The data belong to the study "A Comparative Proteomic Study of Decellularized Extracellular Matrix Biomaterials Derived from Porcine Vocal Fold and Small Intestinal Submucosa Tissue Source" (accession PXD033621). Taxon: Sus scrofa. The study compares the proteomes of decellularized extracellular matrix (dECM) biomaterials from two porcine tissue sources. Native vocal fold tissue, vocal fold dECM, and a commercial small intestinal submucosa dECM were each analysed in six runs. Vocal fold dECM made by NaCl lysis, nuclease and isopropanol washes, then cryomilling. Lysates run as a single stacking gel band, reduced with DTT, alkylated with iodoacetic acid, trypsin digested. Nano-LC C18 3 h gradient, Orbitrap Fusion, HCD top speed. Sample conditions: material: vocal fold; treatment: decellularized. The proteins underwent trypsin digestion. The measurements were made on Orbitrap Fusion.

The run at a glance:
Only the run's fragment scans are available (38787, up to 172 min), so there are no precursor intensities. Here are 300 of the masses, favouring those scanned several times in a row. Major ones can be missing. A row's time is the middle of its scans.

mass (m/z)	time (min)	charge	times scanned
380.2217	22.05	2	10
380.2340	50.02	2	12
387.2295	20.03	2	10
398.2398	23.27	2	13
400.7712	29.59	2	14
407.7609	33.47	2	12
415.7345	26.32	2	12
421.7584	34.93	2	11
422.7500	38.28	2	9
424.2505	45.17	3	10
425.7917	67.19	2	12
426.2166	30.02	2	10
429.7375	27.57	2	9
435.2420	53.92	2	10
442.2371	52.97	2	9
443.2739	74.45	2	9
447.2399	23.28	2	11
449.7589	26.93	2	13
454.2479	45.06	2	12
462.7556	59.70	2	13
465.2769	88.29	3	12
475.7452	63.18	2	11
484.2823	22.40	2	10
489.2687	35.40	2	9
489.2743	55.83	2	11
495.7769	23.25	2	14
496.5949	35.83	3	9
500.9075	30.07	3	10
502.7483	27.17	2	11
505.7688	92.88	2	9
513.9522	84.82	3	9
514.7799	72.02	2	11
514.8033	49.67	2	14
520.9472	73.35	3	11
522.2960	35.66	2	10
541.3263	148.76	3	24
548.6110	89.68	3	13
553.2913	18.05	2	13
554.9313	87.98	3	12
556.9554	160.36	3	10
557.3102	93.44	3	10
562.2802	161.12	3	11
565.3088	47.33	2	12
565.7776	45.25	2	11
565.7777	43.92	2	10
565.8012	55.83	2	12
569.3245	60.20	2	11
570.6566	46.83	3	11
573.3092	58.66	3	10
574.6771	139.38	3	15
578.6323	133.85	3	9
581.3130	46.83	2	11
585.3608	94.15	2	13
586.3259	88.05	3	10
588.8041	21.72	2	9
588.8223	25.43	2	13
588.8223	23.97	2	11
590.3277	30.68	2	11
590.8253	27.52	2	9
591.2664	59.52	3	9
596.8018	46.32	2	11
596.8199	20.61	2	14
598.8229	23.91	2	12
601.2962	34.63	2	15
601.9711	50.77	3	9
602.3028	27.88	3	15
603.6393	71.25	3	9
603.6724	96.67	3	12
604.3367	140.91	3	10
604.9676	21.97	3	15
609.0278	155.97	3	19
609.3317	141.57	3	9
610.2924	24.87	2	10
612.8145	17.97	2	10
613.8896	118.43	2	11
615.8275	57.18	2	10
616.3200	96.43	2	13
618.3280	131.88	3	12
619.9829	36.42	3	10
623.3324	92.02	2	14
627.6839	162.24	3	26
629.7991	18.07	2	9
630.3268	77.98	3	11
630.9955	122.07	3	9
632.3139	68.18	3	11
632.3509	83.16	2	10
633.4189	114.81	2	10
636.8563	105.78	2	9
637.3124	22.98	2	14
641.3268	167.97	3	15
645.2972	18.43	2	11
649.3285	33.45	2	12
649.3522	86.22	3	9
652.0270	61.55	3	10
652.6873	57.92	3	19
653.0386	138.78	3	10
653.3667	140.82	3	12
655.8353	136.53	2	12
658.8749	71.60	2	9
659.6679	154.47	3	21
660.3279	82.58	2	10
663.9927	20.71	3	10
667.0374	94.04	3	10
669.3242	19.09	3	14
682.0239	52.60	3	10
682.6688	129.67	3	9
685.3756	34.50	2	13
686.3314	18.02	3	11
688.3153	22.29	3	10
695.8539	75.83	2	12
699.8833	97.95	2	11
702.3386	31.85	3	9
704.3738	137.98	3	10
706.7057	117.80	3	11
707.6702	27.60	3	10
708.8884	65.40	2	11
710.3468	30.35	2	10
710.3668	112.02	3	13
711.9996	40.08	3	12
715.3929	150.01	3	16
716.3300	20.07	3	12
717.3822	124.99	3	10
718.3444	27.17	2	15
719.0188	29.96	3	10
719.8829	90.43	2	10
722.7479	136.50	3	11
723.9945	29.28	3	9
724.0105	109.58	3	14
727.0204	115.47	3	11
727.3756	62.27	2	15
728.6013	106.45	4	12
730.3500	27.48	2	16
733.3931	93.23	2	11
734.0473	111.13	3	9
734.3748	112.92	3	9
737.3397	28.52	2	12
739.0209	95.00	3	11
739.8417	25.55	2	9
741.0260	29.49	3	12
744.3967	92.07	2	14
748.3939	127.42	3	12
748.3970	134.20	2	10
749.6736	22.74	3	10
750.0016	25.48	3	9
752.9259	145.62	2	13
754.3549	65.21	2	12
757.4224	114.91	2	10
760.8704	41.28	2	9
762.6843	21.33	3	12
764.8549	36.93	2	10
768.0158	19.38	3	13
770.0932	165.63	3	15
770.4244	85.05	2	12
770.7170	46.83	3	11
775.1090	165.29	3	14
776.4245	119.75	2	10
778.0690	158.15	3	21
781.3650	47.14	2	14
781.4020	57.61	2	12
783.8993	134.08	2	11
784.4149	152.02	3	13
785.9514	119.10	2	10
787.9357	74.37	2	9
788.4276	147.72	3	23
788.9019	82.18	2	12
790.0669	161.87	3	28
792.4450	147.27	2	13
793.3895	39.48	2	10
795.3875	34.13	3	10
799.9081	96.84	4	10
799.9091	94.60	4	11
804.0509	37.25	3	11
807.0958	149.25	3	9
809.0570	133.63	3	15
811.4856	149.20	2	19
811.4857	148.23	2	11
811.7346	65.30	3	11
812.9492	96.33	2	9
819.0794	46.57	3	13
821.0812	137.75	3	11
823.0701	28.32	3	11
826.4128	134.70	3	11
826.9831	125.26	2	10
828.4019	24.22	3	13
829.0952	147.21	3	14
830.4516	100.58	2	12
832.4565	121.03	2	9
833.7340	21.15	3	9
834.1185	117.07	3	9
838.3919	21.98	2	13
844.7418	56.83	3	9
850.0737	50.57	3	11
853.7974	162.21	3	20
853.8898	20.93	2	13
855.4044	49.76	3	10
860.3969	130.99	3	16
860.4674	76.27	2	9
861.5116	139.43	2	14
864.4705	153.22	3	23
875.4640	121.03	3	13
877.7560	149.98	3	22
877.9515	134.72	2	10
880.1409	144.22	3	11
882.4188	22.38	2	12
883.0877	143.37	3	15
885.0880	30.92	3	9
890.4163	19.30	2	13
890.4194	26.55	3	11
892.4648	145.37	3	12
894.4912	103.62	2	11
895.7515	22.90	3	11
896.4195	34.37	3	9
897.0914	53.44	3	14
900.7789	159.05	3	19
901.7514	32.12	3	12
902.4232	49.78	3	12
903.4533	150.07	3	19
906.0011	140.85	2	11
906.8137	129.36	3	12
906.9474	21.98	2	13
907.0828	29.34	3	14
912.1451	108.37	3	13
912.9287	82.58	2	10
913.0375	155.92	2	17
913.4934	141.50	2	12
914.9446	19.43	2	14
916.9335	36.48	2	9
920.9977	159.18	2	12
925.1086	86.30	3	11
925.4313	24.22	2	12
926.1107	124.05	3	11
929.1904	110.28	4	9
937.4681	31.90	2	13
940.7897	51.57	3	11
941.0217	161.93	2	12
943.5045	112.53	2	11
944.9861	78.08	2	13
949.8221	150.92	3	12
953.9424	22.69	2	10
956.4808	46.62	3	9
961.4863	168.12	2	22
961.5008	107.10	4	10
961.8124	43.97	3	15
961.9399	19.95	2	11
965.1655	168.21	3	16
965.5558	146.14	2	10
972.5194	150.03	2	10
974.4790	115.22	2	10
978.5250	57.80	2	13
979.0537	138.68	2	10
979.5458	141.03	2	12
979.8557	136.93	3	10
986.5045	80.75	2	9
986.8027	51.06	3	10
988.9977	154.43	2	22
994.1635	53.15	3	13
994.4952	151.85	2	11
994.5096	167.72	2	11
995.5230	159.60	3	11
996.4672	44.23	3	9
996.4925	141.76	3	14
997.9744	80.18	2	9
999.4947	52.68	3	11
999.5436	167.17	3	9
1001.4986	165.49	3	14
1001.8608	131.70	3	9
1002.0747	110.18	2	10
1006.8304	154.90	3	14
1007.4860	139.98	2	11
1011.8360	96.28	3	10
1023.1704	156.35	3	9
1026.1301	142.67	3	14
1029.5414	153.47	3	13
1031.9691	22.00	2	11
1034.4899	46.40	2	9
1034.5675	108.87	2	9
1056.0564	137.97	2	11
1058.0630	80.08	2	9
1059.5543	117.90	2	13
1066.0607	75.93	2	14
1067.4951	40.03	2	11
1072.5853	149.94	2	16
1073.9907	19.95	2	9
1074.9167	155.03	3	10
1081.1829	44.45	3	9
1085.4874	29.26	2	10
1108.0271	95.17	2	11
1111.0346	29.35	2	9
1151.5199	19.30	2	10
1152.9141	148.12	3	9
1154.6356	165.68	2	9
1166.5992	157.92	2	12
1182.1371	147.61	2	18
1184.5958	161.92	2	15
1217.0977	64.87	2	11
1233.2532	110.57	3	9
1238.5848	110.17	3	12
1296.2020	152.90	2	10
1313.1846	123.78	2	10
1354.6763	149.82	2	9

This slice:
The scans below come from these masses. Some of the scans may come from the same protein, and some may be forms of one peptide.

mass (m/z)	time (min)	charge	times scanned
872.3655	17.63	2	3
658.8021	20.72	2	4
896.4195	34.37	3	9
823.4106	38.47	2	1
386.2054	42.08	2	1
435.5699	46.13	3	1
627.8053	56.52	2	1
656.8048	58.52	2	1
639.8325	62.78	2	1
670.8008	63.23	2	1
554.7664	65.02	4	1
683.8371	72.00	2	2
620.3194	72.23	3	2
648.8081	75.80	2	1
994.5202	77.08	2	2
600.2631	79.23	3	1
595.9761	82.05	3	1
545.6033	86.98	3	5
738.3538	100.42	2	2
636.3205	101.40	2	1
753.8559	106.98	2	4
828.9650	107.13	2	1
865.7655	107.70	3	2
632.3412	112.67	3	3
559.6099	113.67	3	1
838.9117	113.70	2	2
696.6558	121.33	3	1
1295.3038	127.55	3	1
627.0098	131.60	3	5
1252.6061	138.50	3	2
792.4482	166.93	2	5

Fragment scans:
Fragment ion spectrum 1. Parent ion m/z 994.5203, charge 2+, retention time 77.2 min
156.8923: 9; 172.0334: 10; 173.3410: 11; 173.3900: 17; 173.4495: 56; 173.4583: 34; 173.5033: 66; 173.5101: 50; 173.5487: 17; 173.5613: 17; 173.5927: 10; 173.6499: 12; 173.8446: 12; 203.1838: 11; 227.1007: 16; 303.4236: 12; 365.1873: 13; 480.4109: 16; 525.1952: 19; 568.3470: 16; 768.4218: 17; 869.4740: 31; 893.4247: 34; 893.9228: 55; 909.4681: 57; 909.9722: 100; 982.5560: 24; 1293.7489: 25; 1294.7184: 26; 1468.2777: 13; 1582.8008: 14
First choice: NFGPTGIGFGGLTHQVEKK selected as M+1
Reliability: possible, 40%
Other possibilities: N[Deamidated]FGPTGIGFGGLTHQVEKK (unlikely, 15%)
The extra dalton could be deamidation or an isotope peak.
Identified fragments (top candidate):
| m/z | ion |
|---|---|
| 768.4218 | y6+ |
| 869.4740 | y7+ +T |
| 982.5560 | y8+ +L |

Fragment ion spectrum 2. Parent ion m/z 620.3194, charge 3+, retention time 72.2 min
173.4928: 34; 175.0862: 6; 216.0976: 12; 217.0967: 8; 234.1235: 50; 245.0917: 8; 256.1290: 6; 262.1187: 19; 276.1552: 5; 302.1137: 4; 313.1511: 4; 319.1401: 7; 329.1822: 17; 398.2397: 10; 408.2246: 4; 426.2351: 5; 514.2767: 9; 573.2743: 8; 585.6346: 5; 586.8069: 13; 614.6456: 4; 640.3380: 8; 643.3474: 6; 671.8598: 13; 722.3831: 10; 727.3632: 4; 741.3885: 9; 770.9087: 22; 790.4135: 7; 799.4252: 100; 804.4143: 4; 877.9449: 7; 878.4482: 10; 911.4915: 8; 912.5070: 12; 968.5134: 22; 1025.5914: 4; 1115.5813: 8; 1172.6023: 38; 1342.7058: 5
First choice: NFGPTGIGFGGLTHQVEK
Reliability: confident, 99%
Other possibilities: nothing close
Identified fragments:
| m/z | ion |
|---|---|
| 276.1552 | y2+ +EK |
| 640.3380 | y5+ +HQV |
| 741.3885 | y6+ +T |
| 911.4915 | y8+ +GL |
| 968.5134 | y9+ +G |
| 1115.5813 | y10+ +F |
| 1172.6023 | y11+ +G |
| 586.8069 | y11++ |
| 643.3474 | y12++ +I |
| 1342.7058 | y13+ +G |
| 671.8598 | y13++ |
| 722.3831 | y14++ +T |
| 770.9087 | y15++ +P |
| 514.2767 | y15+++ |
| 799.4252 | y16++ +G |
| 262.1187 | b2+ +NF |
| 319.1401 | b3+ +G |
| 790.4135 | y16-H2O++ |
| 245.0917 | b2-NH3+ |
| 302.1137 | b3-NH3+ |
| 234.1235 | a2+ |
| 614.6456 | p-NH3+++ |
| 256.1290 | internal GPT |
| 313.1511 | internal GPTG |
| 329.1822 | internal TGIG |
| 426.2351 | internal PTGIG |

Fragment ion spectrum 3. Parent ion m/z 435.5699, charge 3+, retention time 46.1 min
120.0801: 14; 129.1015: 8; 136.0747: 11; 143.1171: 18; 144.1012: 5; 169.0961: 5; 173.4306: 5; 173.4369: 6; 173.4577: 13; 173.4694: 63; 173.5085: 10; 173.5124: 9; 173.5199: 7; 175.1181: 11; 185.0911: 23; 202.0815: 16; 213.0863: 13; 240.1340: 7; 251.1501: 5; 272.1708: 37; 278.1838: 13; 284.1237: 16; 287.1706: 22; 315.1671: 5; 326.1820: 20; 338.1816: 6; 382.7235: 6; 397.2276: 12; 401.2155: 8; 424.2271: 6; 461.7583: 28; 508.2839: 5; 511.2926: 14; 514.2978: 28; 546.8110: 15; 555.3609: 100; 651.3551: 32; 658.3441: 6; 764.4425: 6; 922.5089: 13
First choice: DPAVSALHIEPR
Reliability: confident, 99%
Other possibilities: nothing close
Identified fragments:
| m/z | ion |
|---|---|
| 175.1181 | y1+ +R |
| 272.1708 | y2+ +P |
| 401.2155 | y3+ +E |
| 514.2978 | y4+ +I |
| 651.3551 | y5+ +H |
| 326.1820 | y5++ |
| 764.4425 | y6+ +L |
| 382.7235 | y6++ |
| 922.5089 | y8+ +SA |
| 461.7583 | y8++ |
| 511.2926 | y9++ +V |
| 546.8110 | y10++ +A |
| 397.2276 | y11+++ +P |
| 213.0863 | b2+ +DP |
| 284.1237 | b3+ +A |
| 185.0911 | a2+ |
| 169.0961 | internal PA |
| 251.1501 | internal LH |

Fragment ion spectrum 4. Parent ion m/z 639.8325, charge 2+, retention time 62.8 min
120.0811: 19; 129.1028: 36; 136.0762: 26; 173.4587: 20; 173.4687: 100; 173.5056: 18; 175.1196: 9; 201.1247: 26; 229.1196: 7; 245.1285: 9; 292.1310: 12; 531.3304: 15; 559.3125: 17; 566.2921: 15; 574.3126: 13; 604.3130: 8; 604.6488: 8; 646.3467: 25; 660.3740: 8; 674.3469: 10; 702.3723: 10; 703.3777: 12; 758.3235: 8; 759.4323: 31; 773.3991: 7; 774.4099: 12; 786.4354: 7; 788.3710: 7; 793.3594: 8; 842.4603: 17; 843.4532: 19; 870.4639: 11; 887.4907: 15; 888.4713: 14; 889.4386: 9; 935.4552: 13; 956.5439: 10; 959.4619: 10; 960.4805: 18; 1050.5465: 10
First choice: DLYQLSPSEVK
Reliability: confident, 99%
Other possibilities: nothing close
Identified fragments:
| m/z | ion |
|---|---|
| 559.3125 | y5+ |
| 646.3467 | y6+ +S |
| 759.4323 | y7+ +L |
| 887.4907 | y8+ +Q |
| 1050.5465 | y9+ +Y |
| 229.1196 | b2+ +DL |
| 129.1028 | y1-H2O+ |
| 870.4639 | y8-NH3+ |
| 201.1247 | a2+ |
| 136.0762 | immonium Y |

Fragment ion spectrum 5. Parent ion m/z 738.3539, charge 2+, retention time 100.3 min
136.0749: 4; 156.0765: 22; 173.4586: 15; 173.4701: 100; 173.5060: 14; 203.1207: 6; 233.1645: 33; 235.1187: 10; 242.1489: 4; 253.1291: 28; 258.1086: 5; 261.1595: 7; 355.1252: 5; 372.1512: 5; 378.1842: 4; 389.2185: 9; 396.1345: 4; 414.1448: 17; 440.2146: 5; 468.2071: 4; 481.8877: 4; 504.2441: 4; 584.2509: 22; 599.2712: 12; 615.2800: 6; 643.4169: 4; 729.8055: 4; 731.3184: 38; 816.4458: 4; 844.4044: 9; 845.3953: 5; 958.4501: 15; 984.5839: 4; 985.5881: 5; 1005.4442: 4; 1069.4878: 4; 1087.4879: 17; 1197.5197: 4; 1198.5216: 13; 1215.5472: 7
First choice: FIQENIFGIC[Carboxymethyl]PH
Reliability: confident, 99%
Other possibilities: nothing close
Identified fragments:
| m/z | ion |
|---|---|
| 156.0765 | y1+ +H |
| 253.1291 | y2+ +P |
| 414.1448 | y3+ +C[Carboxymethyl] |
| 584.2509 | y5+ +GI |
| 731.3184 | y6+ +F |
| 844.4044 | y7+ +I |
| 958.4501 | y8+ +N |
| 1087.4879 | y9+ +E |
| 1215.5472 | y10+ +Q |
| 261.1595 | b2+ +FI |
| 389.2185 | b3+ +Q |
| 235.1187 | y2-H2O+ |
| 396.1345 | y3-H2O+ |
| 1198.5216 | y10-NH3+ |
| 599.2712 | y10-H2O++ |
| 615.2800 | b5-NH3+ |
| 233.1645 | a2+ |
| 242.1489 | internal IQ |
| 258.1086 | internal QE |
| 372.1512 | internal QEN |
| 504.2441 | internal ENIF |

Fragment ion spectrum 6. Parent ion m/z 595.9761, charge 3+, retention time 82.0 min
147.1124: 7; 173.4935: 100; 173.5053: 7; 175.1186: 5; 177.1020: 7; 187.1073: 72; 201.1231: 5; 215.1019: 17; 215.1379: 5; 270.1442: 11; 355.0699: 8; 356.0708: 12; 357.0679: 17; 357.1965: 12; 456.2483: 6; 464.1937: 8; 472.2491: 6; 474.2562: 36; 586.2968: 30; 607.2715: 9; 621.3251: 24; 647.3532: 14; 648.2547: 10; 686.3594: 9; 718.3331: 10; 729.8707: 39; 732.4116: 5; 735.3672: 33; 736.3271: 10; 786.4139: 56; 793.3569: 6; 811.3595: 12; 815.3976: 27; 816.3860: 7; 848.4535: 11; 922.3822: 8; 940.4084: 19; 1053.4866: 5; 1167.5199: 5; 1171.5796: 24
First choice: DVLSSLPMKPC[Carboxymethyl]PEAIK
Reliability: confident, 99%
Other possibilities: nothing close
Identified fragments:
| m/z | ion |
|---|---|
| 147.1124 | y1+ +K |
| 718.3331 | y6+ |
| 815.3976 | y7+ +P |
| 472.2491 | y8++ +K |
| 1171.5796 | y10+ +PM |
| 586.2968 | y10++ |
| 686.3594 | y12++ +SL |
| 729.8707 | y13++ +S |
| 786.4139 | y14++ +L |
| 215.1019 | b2+ +DV |
| 187.1073 | a2+ |
| 201.1231 | internal LS |
| 357.1965 | internal PMK |
Probable second peptide in the scan: GFKFDTDELNFPTEK, charge 3, m/z 596.62; its peaks: y4+ 474.2562, y5+ 621.3251, y6+ 735.3672, b7+ 811.3595, y7+ 848.4535, b8+ 940.4084, b9+ 1053.4866

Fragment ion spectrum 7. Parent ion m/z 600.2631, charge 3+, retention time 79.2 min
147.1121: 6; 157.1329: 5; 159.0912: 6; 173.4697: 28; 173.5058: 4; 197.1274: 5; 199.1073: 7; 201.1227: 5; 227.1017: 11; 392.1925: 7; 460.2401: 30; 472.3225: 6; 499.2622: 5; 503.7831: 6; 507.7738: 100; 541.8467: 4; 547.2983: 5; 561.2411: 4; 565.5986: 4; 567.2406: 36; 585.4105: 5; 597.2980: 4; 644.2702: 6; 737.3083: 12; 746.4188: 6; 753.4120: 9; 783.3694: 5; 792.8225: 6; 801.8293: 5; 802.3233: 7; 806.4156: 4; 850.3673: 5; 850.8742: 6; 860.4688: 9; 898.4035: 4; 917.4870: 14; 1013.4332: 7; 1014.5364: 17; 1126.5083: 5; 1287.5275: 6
First choice: VPEWC[Carboxymethyl]LDDWHPSEK
Reliability: confident, 99%
Other possibilities: nothing close
Identified fragments:
| m/z | ion |
|---|---|
| 147.1121 | y1+ +K |
| 460.2401 | y4+ +PSE |
| 597.2980 | y5+ +H |
| 783.3694 | y6+ +W |
| 392.1925 | y6++ |
| 898.4035 | y7+ +D |
| 1013.4332 | y8+ +D |
| 1126.5083 | y9+ +L |
| 1287.5275 | y10+ +C[Carboxymethyl] |
| 644.2702 | y10++ |
| 737.3083 | y11++ +W |
| 801.8293 | y12++ +E |
| 567.2406 | y13+++ +P |
| 197.1274 | b2+ +VP |
| 792.8225 | y12-H2O++ |
| 159.0912 | immonium W |
Probable second peptide in the scan: LAPGNC[Carboxymethyl]LAILR, charge 2, m/z 599.83; its peaks: y4+ 472.3225, y5+ 585.4105, y6+ 746.4188, y7+ 860.4688, y8+ 917.4870, y9+ 1014.5364

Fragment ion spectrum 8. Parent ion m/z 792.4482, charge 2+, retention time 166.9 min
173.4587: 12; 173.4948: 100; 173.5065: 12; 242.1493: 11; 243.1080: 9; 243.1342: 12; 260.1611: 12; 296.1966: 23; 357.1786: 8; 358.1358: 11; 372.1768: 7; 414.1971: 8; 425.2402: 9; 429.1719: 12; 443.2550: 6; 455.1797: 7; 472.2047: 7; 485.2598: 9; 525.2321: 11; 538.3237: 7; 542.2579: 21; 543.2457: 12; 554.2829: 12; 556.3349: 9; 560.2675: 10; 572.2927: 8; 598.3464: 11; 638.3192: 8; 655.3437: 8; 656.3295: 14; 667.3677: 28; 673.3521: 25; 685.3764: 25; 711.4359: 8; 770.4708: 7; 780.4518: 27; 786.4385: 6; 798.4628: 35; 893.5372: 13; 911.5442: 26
First choice: LSLLEELILADNQL
Reliability: probable, 90%
Other possibilities: nothing close
Identified fragments:
| m/z | ion |
|---|---|
| 260.1611 | y2+ +QL |
| 560.2675 | y5+ +ADN |
| 673.3521 | y6+ +L |
| 786.4385 | y7+ +I |
| 556.3349 | b5+ |
| 685.3764 | b6+ +E |
| 798.4628 | b7+ +L |
| 911.5442 | b8+ +I |
| 242.1493 | y2-H2O+ |
| 243.1342 | y2-NH3+ |
| 357.1786 | y3-NH3+ |
| 472.2047 | y4-NH3+ |
| 542.2579 | y5-H2O+ |
| 543.2457 | y5-NH3+ |
| 655.3437 | y6-H2O+ |
| 656.3295 | y6-NH3+ |
| 296.1966 | b3-H2O+ |
| 538.3237 | b5-H2O+ |
| 667.3677 | b6-H2O+ |
| 780.4518 | b7-H2O+ |
| 893.5372 | b8-H2O+ |
| 770.4708 | a7+ |
| 243.1080 | internal NQ |
| 358.1358 | internal DNQ |
| 372.1768 | internal LEE |
| 414.1971 | internal LADN |
| 429.1719 | internal ADNQ |
| 485.2598 | internal LLEE |

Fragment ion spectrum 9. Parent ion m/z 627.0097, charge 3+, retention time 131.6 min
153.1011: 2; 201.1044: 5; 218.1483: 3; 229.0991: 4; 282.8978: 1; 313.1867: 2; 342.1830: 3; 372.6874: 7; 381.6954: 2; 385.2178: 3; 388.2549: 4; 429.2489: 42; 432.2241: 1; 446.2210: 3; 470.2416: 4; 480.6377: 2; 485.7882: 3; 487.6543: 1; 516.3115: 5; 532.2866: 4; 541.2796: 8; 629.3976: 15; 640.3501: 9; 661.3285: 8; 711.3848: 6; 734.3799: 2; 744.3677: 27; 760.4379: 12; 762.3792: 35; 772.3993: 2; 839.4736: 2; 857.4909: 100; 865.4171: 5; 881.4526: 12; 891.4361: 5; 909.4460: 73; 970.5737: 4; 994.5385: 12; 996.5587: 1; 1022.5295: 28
First choice: RIDFETFLPMLQAVAK
Reliability: confident, 99%
Other possibilities: nothing close
Identified fragments:
| m/z | ion |
|---|---|
| 218.1483 | y2+ +AK |
| 388.2549 | y4+ +AV |
| 516.3115 | y5+ +Q |
| 629.3976 | y6+ +L |
| 760.4379 | y7+ +M |
| 857.4909 | y8+ +P |
| 429.2489 | y8++ |
| 970.5737 | y9+ +L |
| 485.7882 | y9++ |
| 385.2178 | b3+ +RID |
| 532.2866 | b4+ +F |
| 661.3285 | b5+ +E |
| 762.3792 | b6+ +T |
| 381.6954 | b6++ |
| 909.4460 | b7+ +F |
| 1022.5295 | b8+ +L |
| 744.3677 | b6-H2O+ |
| 372.6874 | b6-H2O++ |
| 891.4361 | b7-H2O+ |
| 446.2210 | b7-H2O++ |
| 734.3799 | a6+ |
| 881.4526 | a7+ |
| 994.5385 | a8+ |
| 201.1044 | internal PM-CO |
| 229.0991 | internal PM |
| 313.1867 | internal LQA |
| 342.1830 | internal LPM |
| 470.2416 | internal PMLQ |
| 541.2796 | internal PMLQA |
| 640.3501 | internal PMLQAV |

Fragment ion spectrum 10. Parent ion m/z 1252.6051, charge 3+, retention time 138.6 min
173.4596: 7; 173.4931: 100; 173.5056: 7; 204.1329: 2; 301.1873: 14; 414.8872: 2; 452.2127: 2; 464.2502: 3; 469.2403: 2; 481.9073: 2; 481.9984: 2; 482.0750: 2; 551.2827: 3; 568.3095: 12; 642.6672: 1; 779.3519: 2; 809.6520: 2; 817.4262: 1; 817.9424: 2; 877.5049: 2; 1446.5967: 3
First choice: NPSGLVPVLENSQGQLIYESAITC[Carboxymethyl]EYLDEAYPGK
Reliability: possible, 60%
Other possibilities: nothing close
Identified fragments:
| m/z | ion |
|---|---|
| 204.1329 | y2+ +GK |
| 301.1873 | y3+ +P |
| 464.2502 | y4+ +Y |
| 779.3519 | y7+ +DEA |
| 1446.5967 | y12+ |
| 469.2403 | b5+ |
| 568.3095 | b6+ +V |
| 877.5049 | b9+ +PVL |
| 452.2127 | b5-NH3+ |
| 551.2827 | b6-NH3+ |

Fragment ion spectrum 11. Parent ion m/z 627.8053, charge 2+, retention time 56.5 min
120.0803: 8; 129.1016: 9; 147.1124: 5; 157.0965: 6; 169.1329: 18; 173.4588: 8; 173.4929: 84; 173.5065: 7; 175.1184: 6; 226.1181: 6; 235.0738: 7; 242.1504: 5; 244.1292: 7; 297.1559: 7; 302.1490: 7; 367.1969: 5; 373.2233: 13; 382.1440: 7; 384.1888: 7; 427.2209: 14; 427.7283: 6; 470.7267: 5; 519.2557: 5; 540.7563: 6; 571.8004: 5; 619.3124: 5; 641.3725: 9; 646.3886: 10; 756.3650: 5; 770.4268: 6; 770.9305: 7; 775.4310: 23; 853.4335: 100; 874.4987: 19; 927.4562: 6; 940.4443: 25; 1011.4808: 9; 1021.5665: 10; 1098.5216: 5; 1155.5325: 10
First choice: VGSASPFSTC[Carboxymethyl]LK
Reliability: confident, 99%
Other possibilities: nothing close
Identified fragments:
| m/z | ion |
|---|---|
| 147.1124 | y1+ +K |
| 756.3650 | y6+ |
| 940.4443 | y8+ +SP |
| 470.7267 | y8++ |
| 1011.4808 | y9+ +A |
| 1098.5216 | y10+ +S |
| 1155.5325 | y11+ +G |
| 157.0965 | b2+ +VG |
| 244.1292 | b3+ +S |
| 540.7563 | y10-H2O++ |
| 226.1181 | b3-H2O+ |
| 297.1559 | b4-H2O+ |
| 384.1888 | b5-H2O+ |
| 129.1016 | a2+ |
| 120.0803 | immonium F |
Probable second peptide in the scan: M[Oxidation]SFVESTAVLR, charge 2, m/z 628.32; its peaks: y1+ 175.1184, b2+ 235.0738, b3+ 382.1440, y6+ 646.3886, y7+ 775.4310, y8+ 874.4987, y9+ 1021.5665

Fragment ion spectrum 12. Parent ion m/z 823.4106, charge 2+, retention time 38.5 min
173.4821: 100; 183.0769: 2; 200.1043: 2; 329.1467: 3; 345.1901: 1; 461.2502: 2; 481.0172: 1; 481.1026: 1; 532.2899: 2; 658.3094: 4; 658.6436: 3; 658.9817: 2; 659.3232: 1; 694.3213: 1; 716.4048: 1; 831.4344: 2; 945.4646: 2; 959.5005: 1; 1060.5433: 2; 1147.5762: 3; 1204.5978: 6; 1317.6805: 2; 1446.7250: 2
First choice: AQELGSTQDALASAQR
Reliability: confident, 99%
Other possibilities: nothing close
Identified fragments:
| m/z | ion |
|---|---|
| 461.2502 | y4+ |
| 532.2899 | y5+ +A |
| 716.4048 | y7+ +AL |
| 831.4344 | y8+ +D |
| 959.5005 | y9+ +Q |
| 1060.5433 | y10+ +T |
| 1147.5762 | y11+ +S |
| 1204.5978 | y12+ +G |
| 1317.6805 | y13+ +L |
| 1446.7250 | y14+ +E |
| 200.1043 | b2+ +AQ |
| 329.1467 | b3+ +E |
| 183.0769 | b2-NH3+ |

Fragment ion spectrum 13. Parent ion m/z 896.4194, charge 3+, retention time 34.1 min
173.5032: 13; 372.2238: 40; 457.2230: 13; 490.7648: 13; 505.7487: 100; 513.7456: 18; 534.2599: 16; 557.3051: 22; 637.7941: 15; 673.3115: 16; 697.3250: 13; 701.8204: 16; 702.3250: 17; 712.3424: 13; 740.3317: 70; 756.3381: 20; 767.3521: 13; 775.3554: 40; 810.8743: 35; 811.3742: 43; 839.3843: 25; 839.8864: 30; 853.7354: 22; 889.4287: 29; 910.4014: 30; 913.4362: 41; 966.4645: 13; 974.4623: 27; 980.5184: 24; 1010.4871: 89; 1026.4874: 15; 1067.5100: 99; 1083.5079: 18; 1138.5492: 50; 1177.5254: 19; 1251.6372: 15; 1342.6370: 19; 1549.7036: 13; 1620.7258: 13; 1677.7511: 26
First choice: GTLQC[Carboxymethyl]EASAVPSAEFQWYKDDKR
Reliability: possible, 60%
Other possibilities: nothing close
Identified fragments:
| m/z | ion |
|---|---|
| 1010.4871 | y7+ |
| 505.7487 | y7++ |
| 1138.5492 | y8+ +Q |
| 1549.7036 | b15+ |
| 1677.7511 | b16+ +Q |

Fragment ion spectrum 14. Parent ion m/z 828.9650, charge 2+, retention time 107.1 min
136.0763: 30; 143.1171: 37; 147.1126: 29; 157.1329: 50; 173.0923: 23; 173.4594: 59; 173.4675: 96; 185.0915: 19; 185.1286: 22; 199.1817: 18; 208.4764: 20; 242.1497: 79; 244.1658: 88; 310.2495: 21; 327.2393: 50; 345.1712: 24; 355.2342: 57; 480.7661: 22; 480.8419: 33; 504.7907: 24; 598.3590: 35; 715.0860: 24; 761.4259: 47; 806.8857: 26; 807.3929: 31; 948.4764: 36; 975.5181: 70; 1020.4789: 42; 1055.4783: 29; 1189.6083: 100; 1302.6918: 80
First choice: AIGLLDVDVYGPSIPK
Reliability: confident, 99%
Other possibilities: nothing close
Identified fragments:
| m/z | ion |
|---|---|
| 147.1126 | y1+ +K |
| 244.1658 | y2+ +P |
| 598.3590 | y6+ |
| 761.4259 | y7+ +Y |
| 975.5181 | y9+ +DV |
| 1189.6083 | y11+ +DV |
| 1302.6918 | y12+ +L |
| 185.1286 | b2+ +AI |
| 242.1497 | b3+ +G |
| 355.2342 | b4+ +L |
| 157.1329 | a2+ |
| 327.2393 | a4+ |
| 185.0915 | internal PS |
| 136.0763 | immonium Y |

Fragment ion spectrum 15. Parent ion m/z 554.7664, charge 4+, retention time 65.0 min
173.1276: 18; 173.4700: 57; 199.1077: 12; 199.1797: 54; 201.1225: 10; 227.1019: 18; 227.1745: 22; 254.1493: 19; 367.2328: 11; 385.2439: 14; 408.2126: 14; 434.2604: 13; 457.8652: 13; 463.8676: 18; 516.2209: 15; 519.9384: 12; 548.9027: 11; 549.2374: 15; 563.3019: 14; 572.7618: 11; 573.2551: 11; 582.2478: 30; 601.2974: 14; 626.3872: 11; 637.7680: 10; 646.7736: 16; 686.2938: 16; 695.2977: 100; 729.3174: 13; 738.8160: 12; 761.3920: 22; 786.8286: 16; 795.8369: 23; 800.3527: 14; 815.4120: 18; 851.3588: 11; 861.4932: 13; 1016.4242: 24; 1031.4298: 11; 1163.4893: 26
First choice: IIGTLQNSPEFSEAFHC[Carboxymethyl]HK
Reliability: confident, 99%
Other possibilities: nothing close
Identified fragments:
| m/z | ion |
|---|---|
| 582.2478 | y4+ |
| 729.3174 | y5+ +F |
| 800.3527 | y6+ +A |
| 1016.4242 | y8+ +SE |
| 1163.4893 | y9+ +F |
| 646.7736 | y10++ +E |
| 695.2977 | y11++ +P |
| 463.8676 | y11+++ |
| 738.8160 | y12++ +S |
| 795.8369 | y13++ +N |
| 227.1745 | b2+ +II |
| 385.2439 | b4+ +GT |
| 626.3872 | b6+ +LQ |
| 637.7680 | y10-H2O++ |
| 686.2938 | y11-H2O++ |
| 786.8286 | y13-H2O++ |
| 851.3588 | y14-NH3++ |
| 367.2328 | b4-H2O+ |
| 199.1797 | a2+ |
| 199.1077 | internal PE-CO |
| 227.1019 | internal PE |

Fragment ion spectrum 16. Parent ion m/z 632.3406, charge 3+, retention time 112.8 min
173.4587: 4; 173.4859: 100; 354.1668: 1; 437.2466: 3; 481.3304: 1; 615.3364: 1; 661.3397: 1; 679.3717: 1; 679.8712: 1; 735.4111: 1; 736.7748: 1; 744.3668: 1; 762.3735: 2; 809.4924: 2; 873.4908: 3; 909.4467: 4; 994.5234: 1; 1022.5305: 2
Compared with scan 9, the neutral mass is about 15.99 Da heavier. The peaks in common include scan 9's b5+, b6+, b7+ and b8+. Shifted by that mass, divided by the ion's charge: that scan's y8+ to 873.4908, y8++ to 437.2466.
First choice: RIDFETFLPM[Oxidation]LQAVAK
Reliability: probable, 90%
Other possibilities: nothing close
Identified fragments:
| m/z | ion |
|---|---|
| 873.4908 | y8+ |
| 437.2466 | y8++ |
| 661.3397 | b5+ |
| 762.3735 | b6+ +T |
| 909.4467 | b7+ +F |
| 1022.5305 | b8+ +L |
| 809.4924 | y8-CH4SO+ |
| 744.3668 | b6-H2O+ |

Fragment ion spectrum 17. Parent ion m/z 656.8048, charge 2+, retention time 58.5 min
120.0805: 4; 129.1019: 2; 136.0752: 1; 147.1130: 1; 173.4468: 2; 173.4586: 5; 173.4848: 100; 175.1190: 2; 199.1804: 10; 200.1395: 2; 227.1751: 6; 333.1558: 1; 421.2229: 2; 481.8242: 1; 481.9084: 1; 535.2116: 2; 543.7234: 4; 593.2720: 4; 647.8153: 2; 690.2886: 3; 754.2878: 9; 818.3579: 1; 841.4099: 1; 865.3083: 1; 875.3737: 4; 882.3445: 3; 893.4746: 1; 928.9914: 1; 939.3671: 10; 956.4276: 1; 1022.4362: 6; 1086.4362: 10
First choice: ILFGQC[Carboxymethyl]GDVM[Oxidation]R
Reliability: confident, 99%
Other possibilities: nothing close
Identified fragments:
| m/z | ion |
|---|---|
| 175.1190 | y1+ +R |
| 421.2229 | y3+ +VM[Oxidation] |
| 593.2720 | y5+ +GD |
| 754.2878 | y6+ +C[Carboxymethyl] |
| 882.3445 | y7+ +Q |
| 939.3671 | y8+ +G |
| 1086.4362 | y9+ +F |
| 543.7234 | y9++ |
| 227.1751 | b2+ +IL |
| 690.2886 | y6-CH4SO+ |
| 875.3737 | y8-CH4SO+ |
| 1022.4362 | y9-CH4SO+ |
| 535.2116 | y9-NH3++ |
| 199.1804 | a2+ |
| 333.1558 | internal FGQ |
| 120.0805 | immonium F |

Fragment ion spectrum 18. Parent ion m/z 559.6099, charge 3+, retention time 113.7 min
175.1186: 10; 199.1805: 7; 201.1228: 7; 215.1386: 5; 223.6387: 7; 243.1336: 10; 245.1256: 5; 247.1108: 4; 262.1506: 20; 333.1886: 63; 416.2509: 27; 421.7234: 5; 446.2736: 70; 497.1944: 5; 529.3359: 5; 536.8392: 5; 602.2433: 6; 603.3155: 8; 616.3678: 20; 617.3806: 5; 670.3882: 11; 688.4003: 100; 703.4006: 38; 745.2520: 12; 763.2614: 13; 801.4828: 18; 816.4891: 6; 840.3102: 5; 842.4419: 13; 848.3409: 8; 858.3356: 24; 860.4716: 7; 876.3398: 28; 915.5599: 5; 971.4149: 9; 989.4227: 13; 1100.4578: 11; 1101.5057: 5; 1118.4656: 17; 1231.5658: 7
First choice: GAGTDEAC[Carboxymethyl]LIEILASR
Reliability: confident, 99%
Other possibilities: nothing close
Identified fragments:
| m/z | ion |
|---|---|
| 175.1186 | y1+ +R |
| 262.1506 | y2+ +S |
| 333.1886 | y3+ +A |
| 446.2736 | y4+ +L |
| 223.6387 | y4++ |
| 688.4003 | y6+ +EI |
| 801.4828 | y7+ +I |
| 602.2433 | b7+ |
| 763.2614 | b8+ +C[Carboxymethyl] |
| 876.3398 | b9+ +L |
| 989.4227 | b10+ +I |
| 1118.4656 | b11+ +E |
| 1231.5658 | b12+ +I |
| 245.1256 | y2-NH3+ |
| 670.3882 | y6-H2O+ |
| 745.2520 | b8-H2O+ |
| 858.3356 | b9-H2O+ |
| 971.4149 | b10-H2O+ |
| 1100.4578 | b11-H2O+ |
| 848.3409 | a9+ |
| 215.1386 | internal IE-CO |
| 243.1336 | internal IE |
Probable second peptide in the scan: TPIGSFLGSLSSLPATK, charge 3, m/z 559.31; its peaks: y4+ 416.2509, y5+ 529.3359, b6+ 603.3155, y6+ 616.3678, y7+ 703.4006

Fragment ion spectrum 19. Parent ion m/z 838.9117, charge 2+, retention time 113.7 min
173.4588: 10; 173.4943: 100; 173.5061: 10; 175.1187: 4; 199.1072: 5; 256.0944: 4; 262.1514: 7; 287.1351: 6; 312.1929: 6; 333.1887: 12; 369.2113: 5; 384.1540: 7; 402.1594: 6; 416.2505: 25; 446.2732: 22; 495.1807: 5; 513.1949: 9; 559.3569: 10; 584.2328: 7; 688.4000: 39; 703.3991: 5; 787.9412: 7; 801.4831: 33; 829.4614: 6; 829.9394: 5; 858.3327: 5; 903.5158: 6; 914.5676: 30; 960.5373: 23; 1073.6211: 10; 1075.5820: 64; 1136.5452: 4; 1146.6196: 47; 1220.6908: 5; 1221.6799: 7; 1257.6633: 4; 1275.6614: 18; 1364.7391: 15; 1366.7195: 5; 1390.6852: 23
The same neutral mass as scan 18, in a different charge state and at about the same time. Recurring here: scan 18's y1+, y2+, y3+, y4+, y6+ and y7+.
First choice: GAGTDEAC[Carboxymethyl]LIEILASR
Reliability: confident, 99%
Other possibilities: nothing close
Identified fragments:
| m/z | ion |
|---|---|
| 175.1187 | y1+ +R |
| 262.1514 | y2+ +S |
| 333.1887 | y3+ +A |
| 446.2732 | y4+ +L |
| 559.3569 | y5+ +I |
| 688.4000 | y6+ +E |
| 801.4831 | y7+ +I |
| 914.5676 | y8+ +L |
| 1075.5820 | y9+ +C[Carboxymethyl] |
| 1146.6196 | y10+ +A |
| 1275.6614 | y11+ +E |
| 1390.6852 | y12+ +D |
| 287.1351 | b4+ |
| 402.1594 | b5+ +D |
| 384.1540 | b5-H2O+ |
| 513.1949 | b6-H2O+ |
| 584.2328 | b7-H2O+ |
| 858.3327 | b9-H2O+ |
Probable second peptide in the scan: TPIGSFLGSLSSLPATK, charge 2, m/z 838.47; its peaks: b2+ 199.1072, b3+ 312.1929, b4+ 369.2113, y4+ 416.2505, y7+ 703.3991, y9+ 903.5158, y10+ 960.5373, y11+ 1073.6211, y12+ 1220.6908, y14+ 1364.7391

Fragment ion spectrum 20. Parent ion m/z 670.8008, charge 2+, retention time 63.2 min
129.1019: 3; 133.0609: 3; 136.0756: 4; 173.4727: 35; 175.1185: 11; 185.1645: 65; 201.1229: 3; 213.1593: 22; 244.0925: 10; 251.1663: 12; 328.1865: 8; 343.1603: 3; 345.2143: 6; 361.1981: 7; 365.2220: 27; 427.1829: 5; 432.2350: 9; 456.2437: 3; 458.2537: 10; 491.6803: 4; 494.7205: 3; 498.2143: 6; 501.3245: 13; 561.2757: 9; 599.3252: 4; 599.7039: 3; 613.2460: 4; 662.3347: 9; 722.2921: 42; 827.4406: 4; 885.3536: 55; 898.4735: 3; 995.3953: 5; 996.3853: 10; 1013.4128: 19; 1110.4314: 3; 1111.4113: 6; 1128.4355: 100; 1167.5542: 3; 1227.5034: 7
First choice: LVDQYC[Carboxymethyl]EAWR
Reliability: confident, 99%
Other possibilities: nothing close
Identified fragments:
| m/z | ion |
|---|---|
| 175.1185 | y1+ +R |
| 361.1981 | y2+ +W |
| 432.2350 | y3+ +A |
| 561.2757 | y4+ +E |
| 722.2921 | y5+ +C[Carboxymethyl] |
| 885.3536 | y6+ +Y |
| 1013.4128 | y7+ +Q |
| 1128.4355 | y8+ +D |
| 1227.5034 | y9+ +V |
| 213.1593 | b2+ +LV |
| 328.1865 | b3+ +D |
| 456.2437 | b4+ +Q |
| 995.3953 | y7-H2O+ |
| 996.3853 | y7-NH3+ |
| 1110.4314 | y8-H2O+ |
| 1111.4113 | y8-NH3+ |
| 185.1645 | a2+ |
| 244.0925 | internal DQ |
| 343.1603 | internal VDQ |
| 136.0756 | immonium Y |

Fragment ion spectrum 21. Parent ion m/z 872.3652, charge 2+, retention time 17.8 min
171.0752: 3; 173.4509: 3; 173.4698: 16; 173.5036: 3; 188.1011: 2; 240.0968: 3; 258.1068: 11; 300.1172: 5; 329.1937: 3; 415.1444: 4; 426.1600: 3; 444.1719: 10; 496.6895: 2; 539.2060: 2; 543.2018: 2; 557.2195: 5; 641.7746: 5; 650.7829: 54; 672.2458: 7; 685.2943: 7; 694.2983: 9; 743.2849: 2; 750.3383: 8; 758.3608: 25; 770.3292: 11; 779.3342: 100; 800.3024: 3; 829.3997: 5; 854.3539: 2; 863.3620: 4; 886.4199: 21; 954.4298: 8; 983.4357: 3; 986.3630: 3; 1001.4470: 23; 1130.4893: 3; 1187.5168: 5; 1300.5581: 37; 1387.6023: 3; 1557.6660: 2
First choice: [Acetyl]-QGC[Carboxymethyl]PQEREEEGPER
Reliability: possible, 40%
Other possibilities: nothing close
Identified fragments:
| m/z | ion |
|---|---|
| 1001.4470 | y8+ |
| 1130.4893 | y9+ +E |
| 171.0752 | b1+ +[Acetyl]-Q |
| 983.4357 | y8-H2O+ |
| 863.3620 | p-H2O++ |

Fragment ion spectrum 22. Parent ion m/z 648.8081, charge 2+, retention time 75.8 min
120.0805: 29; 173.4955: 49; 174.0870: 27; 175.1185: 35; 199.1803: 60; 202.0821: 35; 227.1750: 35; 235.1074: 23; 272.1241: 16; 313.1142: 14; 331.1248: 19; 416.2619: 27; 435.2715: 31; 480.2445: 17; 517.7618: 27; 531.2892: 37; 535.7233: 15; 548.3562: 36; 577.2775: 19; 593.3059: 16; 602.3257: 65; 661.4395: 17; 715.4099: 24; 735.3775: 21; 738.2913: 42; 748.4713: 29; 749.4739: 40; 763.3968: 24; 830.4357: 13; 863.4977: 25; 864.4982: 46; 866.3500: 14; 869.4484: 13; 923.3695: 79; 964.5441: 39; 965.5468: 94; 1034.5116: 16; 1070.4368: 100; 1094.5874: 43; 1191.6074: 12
Against scan 17, this peptide measures about 15.99 Da lighter. Recurring here: that scan's b2+ and y1+. Moved by the same mass: that scan's y5+ to 577.2775, y6+ to 738.2913, y7+ to 866.3500, y8+ to 923.3695, y9+ to 1070.4368.
First choice: ILFGQC[Carboxymethyl]GDVMR
Reliability: confident, 99%
Other possibilities: nothing close
Identified fragments:
| m/z | ion |
|---|---|
| 175.1185 | y1+ +R |
| 577.2775 | y5+ |
| 738.2913 | y6+ +C[Carboxymethyl] |
| 866.3500 | y7+ +Q |
| 923.3695 | y8+ +G |
| 1070.4368 | y9+ +F |
| 535.7233 | y9++ |
| 227.1750 | b2+ +IL |
| 199.1803 | a2+ |
| 272.1241 | internal GDV |
| 120.0805 | immonium F |
Probable second peptide in the scan: NSETDSIIFIR, charge 2, m/z 647.84; its peaks: b2+ 202.0821, b3+ 331.1248, y3+ 435.2715, y4+ 548.3562, y5+ 661.4395, y6+ 748.4713, y7+ 863.4977, y8+ 964.5441

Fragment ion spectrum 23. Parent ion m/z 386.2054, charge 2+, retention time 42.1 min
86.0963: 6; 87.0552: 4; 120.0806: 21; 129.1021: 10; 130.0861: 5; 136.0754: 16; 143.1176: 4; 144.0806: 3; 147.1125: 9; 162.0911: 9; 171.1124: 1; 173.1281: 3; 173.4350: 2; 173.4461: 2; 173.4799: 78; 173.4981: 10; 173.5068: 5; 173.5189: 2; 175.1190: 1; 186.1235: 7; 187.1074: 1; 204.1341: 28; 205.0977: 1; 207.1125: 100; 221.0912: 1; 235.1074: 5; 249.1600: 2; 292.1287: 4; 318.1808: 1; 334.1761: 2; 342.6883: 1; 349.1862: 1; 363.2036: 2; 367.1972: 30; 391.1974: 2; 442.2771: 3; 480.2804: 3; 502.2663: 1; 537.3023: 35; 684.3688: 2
First choice: SFGLYGK
Reliability: confident, 99%
Other possibilities: nothing close
Identified fragments:
| m/z | ion |
|---|---|
| 147.1125 | y1+ +K |
| 204.1341 | y2+ +G |
| 367.1972 | y3+ +Y |
| 480.2804 | y4+ +L |
| 537.3023 | y5+ +G |
| 684.3688 | y6+ +F |
| 342.6883 | y6++ |
| 235.1074 | b2+ +SF |
| 292.1287 | b3+ +G |
| 129.1021 | y1-H2O+ |
| 130.0861 | y1-NH3+ |
| 186.1235 | y2-H2O+ |
| 187.1074 | y2-NH3+ |
| 349.1862 | y3-H2O+ |
| 334.1761 | y6-NH3++ |
| 207.1125 | a2+ |
| 143.1176 | internal GL-CO |
| 171.1124 | internal GL |
| 205.0977 | internal FG |
| 221.0912 | internal YG |
| 318.1808 | internal FGL |
| 391.1974 | internal GLYG |
| 86.0963 | immonium L/I |
| 120.0806 | immonium F |
| 136.0754 | immonium Y |

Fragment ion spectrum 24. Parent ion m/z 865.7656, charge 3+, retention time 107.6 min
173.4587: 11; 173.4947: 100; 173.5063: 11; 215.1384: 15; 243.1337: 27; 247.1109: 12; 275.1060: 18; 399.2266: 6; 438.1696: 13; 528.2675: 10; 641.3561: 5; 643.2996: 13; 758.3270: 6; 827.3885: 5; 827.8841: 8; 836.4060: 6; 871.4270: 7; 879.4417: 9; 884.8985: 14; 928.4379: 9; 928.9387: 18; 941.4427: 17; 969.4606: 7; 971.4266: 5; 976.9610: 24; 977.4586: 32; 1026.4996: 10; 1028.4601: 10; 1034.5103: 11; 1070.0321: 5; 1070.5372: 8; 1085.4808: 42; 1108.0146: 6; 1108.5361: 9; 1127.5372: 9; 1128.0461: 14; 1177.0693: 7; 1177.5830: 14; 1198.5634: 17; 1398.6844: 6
First choice: LEVDAIVNAANSSLLGGGGVDGC[Carboxymethyl]IHR
Reliability: confident, 99%
Other possibilities: nothing close
Identified fragments:
| m/z | ion |
|---|---|
| 643.2996 | y5+ |
| 758.3270 | y6+ +D |
| 971.4266 | y9+ +GGV |
| 1028.4601 | y10+ +G |
| 1085.4808 | y11+ +G |
| 1198.5634 | y12+ +L |
| 1398.6844 | y14+ +SL |
| 871.4270 | y18++ |
| 928.4379 | y19++ +N |
| 1034.5103 | y21++ +IV |
| 1070.0321 | y22++ +A |
| 1127.5372 | y23++ +D |
| 1177.0693 | y24++ +V |
| 243.1337 | b2+ +LE |
| 528.2675 | b5+ +VDA |
| 641.3561 | b6+ +I |
| 827.3885 | y17-NH3++ |
| 969.4606 | y20-NH3++ |
| 215.1384 | a2+ |
| 399.2266 | internal VDAI |
| 827.8841 | y17-NH3++ isotope |
| 928.9387 | y19++ isotope |
| 1070.5372 | y22++ isotope |
| 1128.0461 | y23++ isotope |

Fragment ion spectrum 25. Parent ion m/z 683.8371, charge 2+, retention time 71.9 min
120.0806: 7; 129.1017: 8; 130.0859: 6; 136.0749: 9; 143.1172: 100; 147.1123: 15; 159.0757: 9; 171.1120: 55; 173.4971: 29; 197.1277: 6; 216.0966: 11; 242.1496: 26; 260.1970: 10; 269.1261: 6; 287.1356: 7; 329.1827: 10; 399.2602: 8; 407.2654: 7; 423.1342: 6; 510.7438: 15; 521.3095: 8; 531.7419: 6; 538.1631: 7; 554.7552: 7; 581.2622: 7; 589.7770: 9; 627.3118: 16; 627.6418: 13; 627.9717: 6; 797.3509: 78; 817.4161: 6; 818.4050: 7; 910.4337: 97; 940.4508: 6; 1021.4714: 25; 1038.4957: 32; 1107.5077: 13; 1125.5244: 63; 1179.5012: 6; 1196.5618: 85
First choice: AVASQLDC[Carboxymethyl]NFLK
Reliability: confident, 99%
Other possibilities: nothing close
Identified fragments:
| m/z | ion |
|---|---|
| 147.1123 | y1+ +K |
| 260.1970 | y2+ +L |
| 407.2654 | y3+ +F |
| 521.3095 | y4+ +N |
| 797.3509 | y6+ +DC[Carboxymethyl] |
| 910.4337 | y7+ +L |
| 1038.4957 | y8+ +Q |
| 1125.5244 | y9+ +S |
| 1196.5618 | y10+ +A |
| 171.1120 | b2+ +AV |
| 242.1496 | b3+ +A |
| 329.1827 | b4+ +S |
| 129.1017 | y1-H2O+ |
| 130.0859 | y1-NH3+ |
| 1021.4714 | y8-NH3+ |
| 510.7438 | y8-H2O++ |
| 1107.5077 | y9-H2O+ |
| 554.7552 | y9-NH3++ |
| 589.7770 | y10-H2O++ |
| 143.1172 | a2+ |
| 159.0757 | internal AS |
| 216.0966 | internal SQ |
| 269.1261 | internal ASQ-H2O |
| 287.1356 | internal ASQ |
| 423.1342 | internal C[Carboxymethyl]NF |
| 538.1631 | internal DC[Carboxymethyl]NF |
| 120.0806 | immonium F |

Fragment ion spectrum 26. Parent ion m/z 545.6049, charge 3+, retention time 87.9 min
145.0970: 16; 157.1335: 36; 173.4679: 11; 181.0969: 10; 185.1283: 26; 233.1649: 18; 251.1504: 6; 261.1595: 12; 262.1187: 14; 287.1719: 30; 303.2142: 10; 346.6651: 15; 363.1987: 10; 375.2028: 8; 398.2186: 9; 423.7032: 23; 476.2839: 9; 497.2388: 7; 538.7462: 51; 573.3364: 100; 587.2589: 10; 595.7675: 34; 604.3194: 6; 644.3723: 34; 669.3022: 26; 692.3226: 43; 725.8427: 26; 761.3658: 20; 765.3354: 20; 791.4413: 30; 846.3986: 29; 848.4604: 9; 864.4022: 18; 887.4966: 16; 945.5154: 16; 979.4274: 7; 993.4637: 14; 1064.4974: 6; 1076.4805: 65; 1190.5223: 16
First choice: LALFNPDVC[Carboxymethyl]WDRK
Reliability: confident, 99%
Other possibilities: nothing close
Identified fragments:
| m/z | ion |
|---|---|
| 303.2142 | y2+ +RK |
| 604.3194 | y4+ +WD |
| 765.3354 | y5+ +C[Carboxymethyl] |
| 864.4022 | y6+ +V |
| 979.4274 | y7+ +D |
| 1076.4805 | y8+ +P |
| 538.7462 | y8++ |
| 1190.5223 | y9+ +N |
| 595.7675 | y9++ |
| 669.3022 | y10++ +F |
| 725.8427 | y11++ +L |
| 761.3658 | y12++ +A |
| 185.1283 | b2+ +LA |
| 846.3986 | y6-H2O+ |
| 423.7032 | y6-H2O++ |
| 587.2589 | y9-NH3++ |
| 157.1335 | a2+ |
| 233.1649 | internal LF-CO |
| 261.1595 | internal LF |
| 262.1187 | internal FN |
| 375.2028 | internal LFN |

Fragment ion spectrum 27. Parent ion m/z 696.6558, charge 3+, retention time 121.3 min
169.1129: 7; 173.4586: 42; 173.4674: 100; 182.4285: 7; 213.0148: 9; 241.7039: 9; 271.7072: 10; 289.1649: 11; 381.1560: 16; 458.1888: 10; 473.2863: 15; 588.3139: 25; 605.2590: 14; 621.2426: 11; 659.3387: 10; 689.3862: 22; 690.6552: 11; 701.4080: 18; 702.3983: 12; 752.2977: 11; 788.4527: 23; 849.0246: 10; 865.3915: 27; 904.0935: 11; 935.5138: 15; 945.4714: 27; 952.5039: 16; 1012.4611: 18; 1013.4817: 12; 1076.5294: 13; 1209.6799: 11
First choice: DHQPC[Carboxymethyl]IIFMDEIDAIGGR
Reliability: confident, 99%
Other possibilities: nothing close
Identified fragments:
| m/z | ion |
|---|---|
| 289.1649 | y3+ +GGR |
| 473.2863 | y5+ +AI |
| 588.3139 | y6+ +D |
| 701.4080 | y7+ +I |
| 945.4714 | y9+ +DE |
| 381.1560 | b3+ +DHQ |
| 865.3915 | b7+ |
| 1012.4611 | b8+ +F |
| 690.6552 | p-H2O+++ |

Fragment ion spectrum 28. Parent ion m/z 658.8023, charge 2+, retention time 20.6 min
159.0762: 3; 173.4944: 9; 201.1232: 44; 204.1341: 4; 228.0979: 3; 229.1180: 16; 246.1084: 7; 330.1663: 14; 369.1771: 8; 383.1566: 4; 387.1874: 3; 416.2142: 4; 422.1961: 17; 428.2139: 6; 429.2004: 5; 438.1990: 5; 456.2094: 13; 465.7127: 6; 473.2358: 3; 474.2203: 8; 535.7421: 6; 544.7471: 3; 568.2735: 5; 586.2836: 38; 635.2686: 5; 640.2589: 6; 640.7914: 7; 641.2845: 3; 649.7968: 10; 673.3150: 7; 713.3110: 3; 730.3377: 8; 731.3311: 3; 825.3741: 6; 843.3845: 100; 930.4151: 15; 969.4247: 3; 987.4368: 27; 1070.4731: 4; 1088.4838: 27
First choice: no reliable match

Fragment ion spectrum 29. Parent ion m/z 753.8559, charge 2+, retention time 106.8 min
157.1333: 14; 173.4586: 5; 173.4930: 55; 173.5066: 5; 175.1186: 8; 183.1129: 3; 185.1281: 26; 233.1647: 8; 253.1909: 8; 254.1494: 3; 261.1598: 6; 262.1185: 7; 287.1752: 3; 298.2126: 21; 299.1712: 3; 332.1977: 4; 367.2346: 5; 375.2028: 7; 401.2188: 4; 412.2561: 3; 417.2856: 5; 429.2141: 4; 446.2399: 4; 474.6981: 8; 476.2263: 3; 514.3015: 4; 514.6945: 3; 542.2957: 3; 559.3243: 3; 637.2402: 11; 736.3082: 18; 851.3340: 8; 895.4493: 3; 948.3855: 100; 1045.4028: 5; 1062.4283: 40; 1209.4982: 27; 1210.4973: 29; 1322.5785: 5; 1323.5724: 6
Against scan 26, this peptide measures about 128.10 Da lighter. Recurring here: scan 26's b2+. Moved by the same mass: scan 26's y2+ to 175.1186 (y1+ here), y4+ to 476.2263 (y3+ here), y5+ to 637.2402 (y4+ here), y6+ to 736.3082 (y5+ here), y7+ to 851.3340 (y6+ here).
First choice: LALFNPDVC[Carboxymethyl]WDR
Reliability: confident, 99%
Other possibilities: nothing close
Identified fragments:
| m/z | ion |
|---|---|
| 175.1186 | y1+ +R |
| 476.2263 | y3+ +WD |
| 637.2402 | y4+ +C[Carboxymethyl] |
| 736.3082 | y5+ +V |
| 851.3340 | y6+ +D |
| 948.3855 | y7+ +P |
| 474.6981 | y7++ |
| 1062.4283 | y8+ +N |
| 1209.4982 | y9+ +F |
| 1322.5785 | y10+ +L |
| 185.1281 | b2+ +LA |
| 298.2126 | b3+ +L |
| 559.3243 | b5+ +FN |
| 1045.4028 | y8-NH3+ |
| 542.2957 | b5-NH3+ |
| 157.1333 | a2+ |
| 233.1647 | internal LF-CO |
| 261.1598 | internal LF |
| 262.1185 | internal FN |
| 332.1977 | internal ALF |
| 375.2028 | internal LFN |
| 446.2399 | internal ALFN |
| 1210.4973 | y9+ isotope |
| 1323.5724 | y10+ isotope |

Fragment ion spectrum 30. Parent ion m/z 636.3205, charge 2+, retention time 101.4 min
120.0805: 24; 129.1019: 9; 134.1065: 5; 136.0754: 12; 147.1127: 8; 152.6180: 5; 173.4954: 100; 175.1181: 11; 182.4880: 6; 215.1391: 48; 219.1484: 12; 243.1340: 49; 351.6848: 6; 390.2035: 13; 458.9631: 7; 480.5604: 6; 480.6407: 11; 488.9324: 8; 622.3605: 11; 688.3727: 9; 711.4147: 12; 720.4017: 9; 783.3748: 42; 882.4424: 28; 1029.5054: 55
First choice: LEFVC[Carboxymethyl]SFLQK
Reliability: confident, 99%
Other possibilities: nothing close
Identified fragments:
| m/z | ion |
|---|---|
| 147.1127 | y1+ +K |
| 622.3605 | y5+ |
| 783.3748 | y6+ +C[Carboxymethyl] |
| 882.4424 | y7+ +V |
| 1029.5054 | y8+ +F |
| 243.1340 | b2+ +LE |
| 390.2035 | b3+ +F |
| 129.1019 | y1-H2O+ |
| 215.1391 | a2+ |
| 120.0805 | immonium F |

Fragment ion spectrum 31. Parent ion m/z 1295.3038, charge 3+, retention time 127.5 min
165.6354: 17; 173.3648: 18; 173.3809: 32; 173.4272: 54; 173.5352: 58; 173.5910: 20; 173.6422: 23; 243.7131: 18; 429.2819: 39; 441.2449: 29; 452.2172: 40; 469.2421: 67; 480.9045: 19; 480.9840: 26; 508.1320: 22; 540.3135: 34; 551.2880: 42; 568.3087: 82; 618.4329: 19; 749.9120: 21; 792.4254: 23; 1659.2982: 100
First choice: NPSGLVPVLENSQGQLIYESAITC[Carboxymethyl]EYLDEAYPGKK
Reliability: possible, 60%
Other possibilities: nothing close
Identified fragments:
| m/z | ion |
|---|---|
| 429.2819 | y4+ |
| 792.4254 | y7+ +EAY |
| 469.2421 | b5+ |
| 568.3087 | b6+ +V |
| 452.2172 | b5-NH3+ |
| 551.2880 | b6-NH3+ |
| 441.2449 | a5+ |
| 540.3135 | a6+ |

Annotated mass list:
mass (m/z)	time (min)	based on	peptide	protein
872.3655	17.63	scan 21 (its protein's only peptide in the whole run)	[Acetyl]-QGC[Carboxymethyl]PQEREEEGPER (only a guess)	GPI transamidase component PIG-T isoform 1 (A0A480WTG5), if the peptide is right (rests on one peptide)
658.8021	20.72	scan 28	unknown	-
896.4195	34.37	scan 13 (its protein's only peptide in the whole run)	GTLQC[Carboxymethyl]EASAVPSAEFQWYKDDKR (uncertain)	Ig-like domain-containing protein (A0A8D1DLU7), if the peptide is right (rests on one peptide)
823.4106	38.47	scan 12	AQELGSTQDALASAQR	Nuclear mitotic apparatus protein 1 N-terminal hook domain-containing protein (A0A8D1FLA6)
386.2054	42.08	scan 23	SFGLYGK	GSTP1
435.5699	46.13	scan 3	DPAVSALHIEPR	GSTO1
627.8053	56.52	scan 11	VGSASPFSTC[Carboxymethyl]LK	SGCA
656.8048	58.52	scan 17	ILFGQC[Carboxymethyl]GDVM[Oxidation]R	MYL6
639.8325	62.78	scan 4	DLYQLSPSEVK	Phosphorylase b kinase regulatory subunit (A0A8D1KB39)
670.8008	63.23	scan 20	LVDQYC[Carboxymethyl]EAWR	Collagen alpha-1(XV) chain (A0A480RME8)
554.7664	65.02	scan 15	IIGTLQNSPEFSEAFHC[Carboxymethyl]HK	Neprilysin (A0A8D2ADQ3)
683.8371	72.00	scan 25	AVASQLDC[Carboxymethyl]NFLK	PSMC6
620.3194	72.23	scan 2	NFGPTGIGFGGLTHQVEK	CSRP3
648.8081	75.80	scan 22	ILFGQC[Carboxymethyl]GDVMR	MYL6
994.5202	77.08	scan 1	NFGPTGIGFGGLTHQVEKK selected as M+1 (only a guess)	CSRP3, if the peptide is right
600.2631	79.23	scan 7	VPEWC[Carboxymethyl]LDDWHPSEK	NADH dehydrogenase [ubiquinone] 1 beta subcomplex subunit 9 (A0A8D1V2C8)
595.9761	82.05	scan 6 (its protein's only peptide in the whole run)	DVLSSLPMKPC[Carboxymethyl]PEAIK	CD9 (rests on one peptide)
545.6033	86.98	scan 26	LALFNPDVC[Carboxymethyl]WDRK	Cytochrome c oxidase subunit NDUFA4 (A0A4X1TPE6)
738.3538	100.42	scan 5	FIQENIFGIC[Carboxymethyl]PH	grp-58
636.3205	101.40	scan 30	LEFVC[Carboxymethyl]SFLQK	Nuclear mitotic apparatus protein 1 N-terminal hook domain-containing protein (A0A8D1FLA6)
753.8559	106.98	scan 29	LALFNPDVC[Carboxymethyl]WDR	Cytochrome c oxidase subunit NDUFA4 (A0A4X1TPE6)
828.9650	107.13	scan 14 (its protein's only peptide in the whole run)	AIGLLDVDVYGPSIPK	NUBPL (rests on one peptide)
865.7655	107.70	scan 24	LEVDAIVNAANSSLLGGGGVDGC[Carboxymethyl]IHR	O-acetyl-ADP-ribose deacetylase MACROD1 (A0A480L5M1)
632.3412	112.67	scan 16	RIDFETFLPM[Oxidation]LQAVAK	a variant or close relative of MYL6
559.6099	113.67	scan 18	GAGTDEAC[Carboxymethyl]LIEILASR	Annexin (A0A480XZU6)
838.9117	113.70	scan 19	GAGTDEAC[Carboxymethyl]LIEILASR	Annexin (A0A480XZU6)
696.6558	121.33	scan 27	DHQPC[Carboxymethyl]IIFMDEIDAIGGR	PSMC6
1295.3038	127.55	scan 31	NPSGLVPVLENSQGQLIYESAITC[Carboxymethyl]EYLDEAYPGKK (uncertain)	GSTO1, if the peptide is right
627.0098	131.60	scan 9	RIDFETFLPMLQAVAK	a variant or close relative of MYL6
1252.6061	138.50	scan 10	NPSGLVPVLENSQGQLIYESAITC[Carboxymethyl]EYLDEAYPGK (uncertain)	GSTO1, if the peptide is right
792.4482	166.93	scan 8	LSLLEELILADNQL	OGN

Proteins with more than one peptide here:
- Scans 9, 16, 17 and 22: 2 peptides of Myosin light chain 6B (MYL6, A0A8D1D841) or of its close relatives.
- Scans 12 and 30: 2 peptides of Nuclear mitotic apparatus protein 1 N-terminal hook domain-containing protein (A0A8D1FLA6). These scans cover residues 61-70 and 1172-1187 of its 2159 residues.
- Scans 25 and 27: 2 peptides of 26S proteasome regulatory subunit 10B (PSMC6, A0A8D0JAD6). These scans cover residues 200-211 and 238-255 of its 403 residues.
- Scans 26 and 29: 2 peptides of Cytochrome c oxidase subunit NDUFA4 (A0A4X1TPE6). These scans cover residues 91-103 of its 137 residues.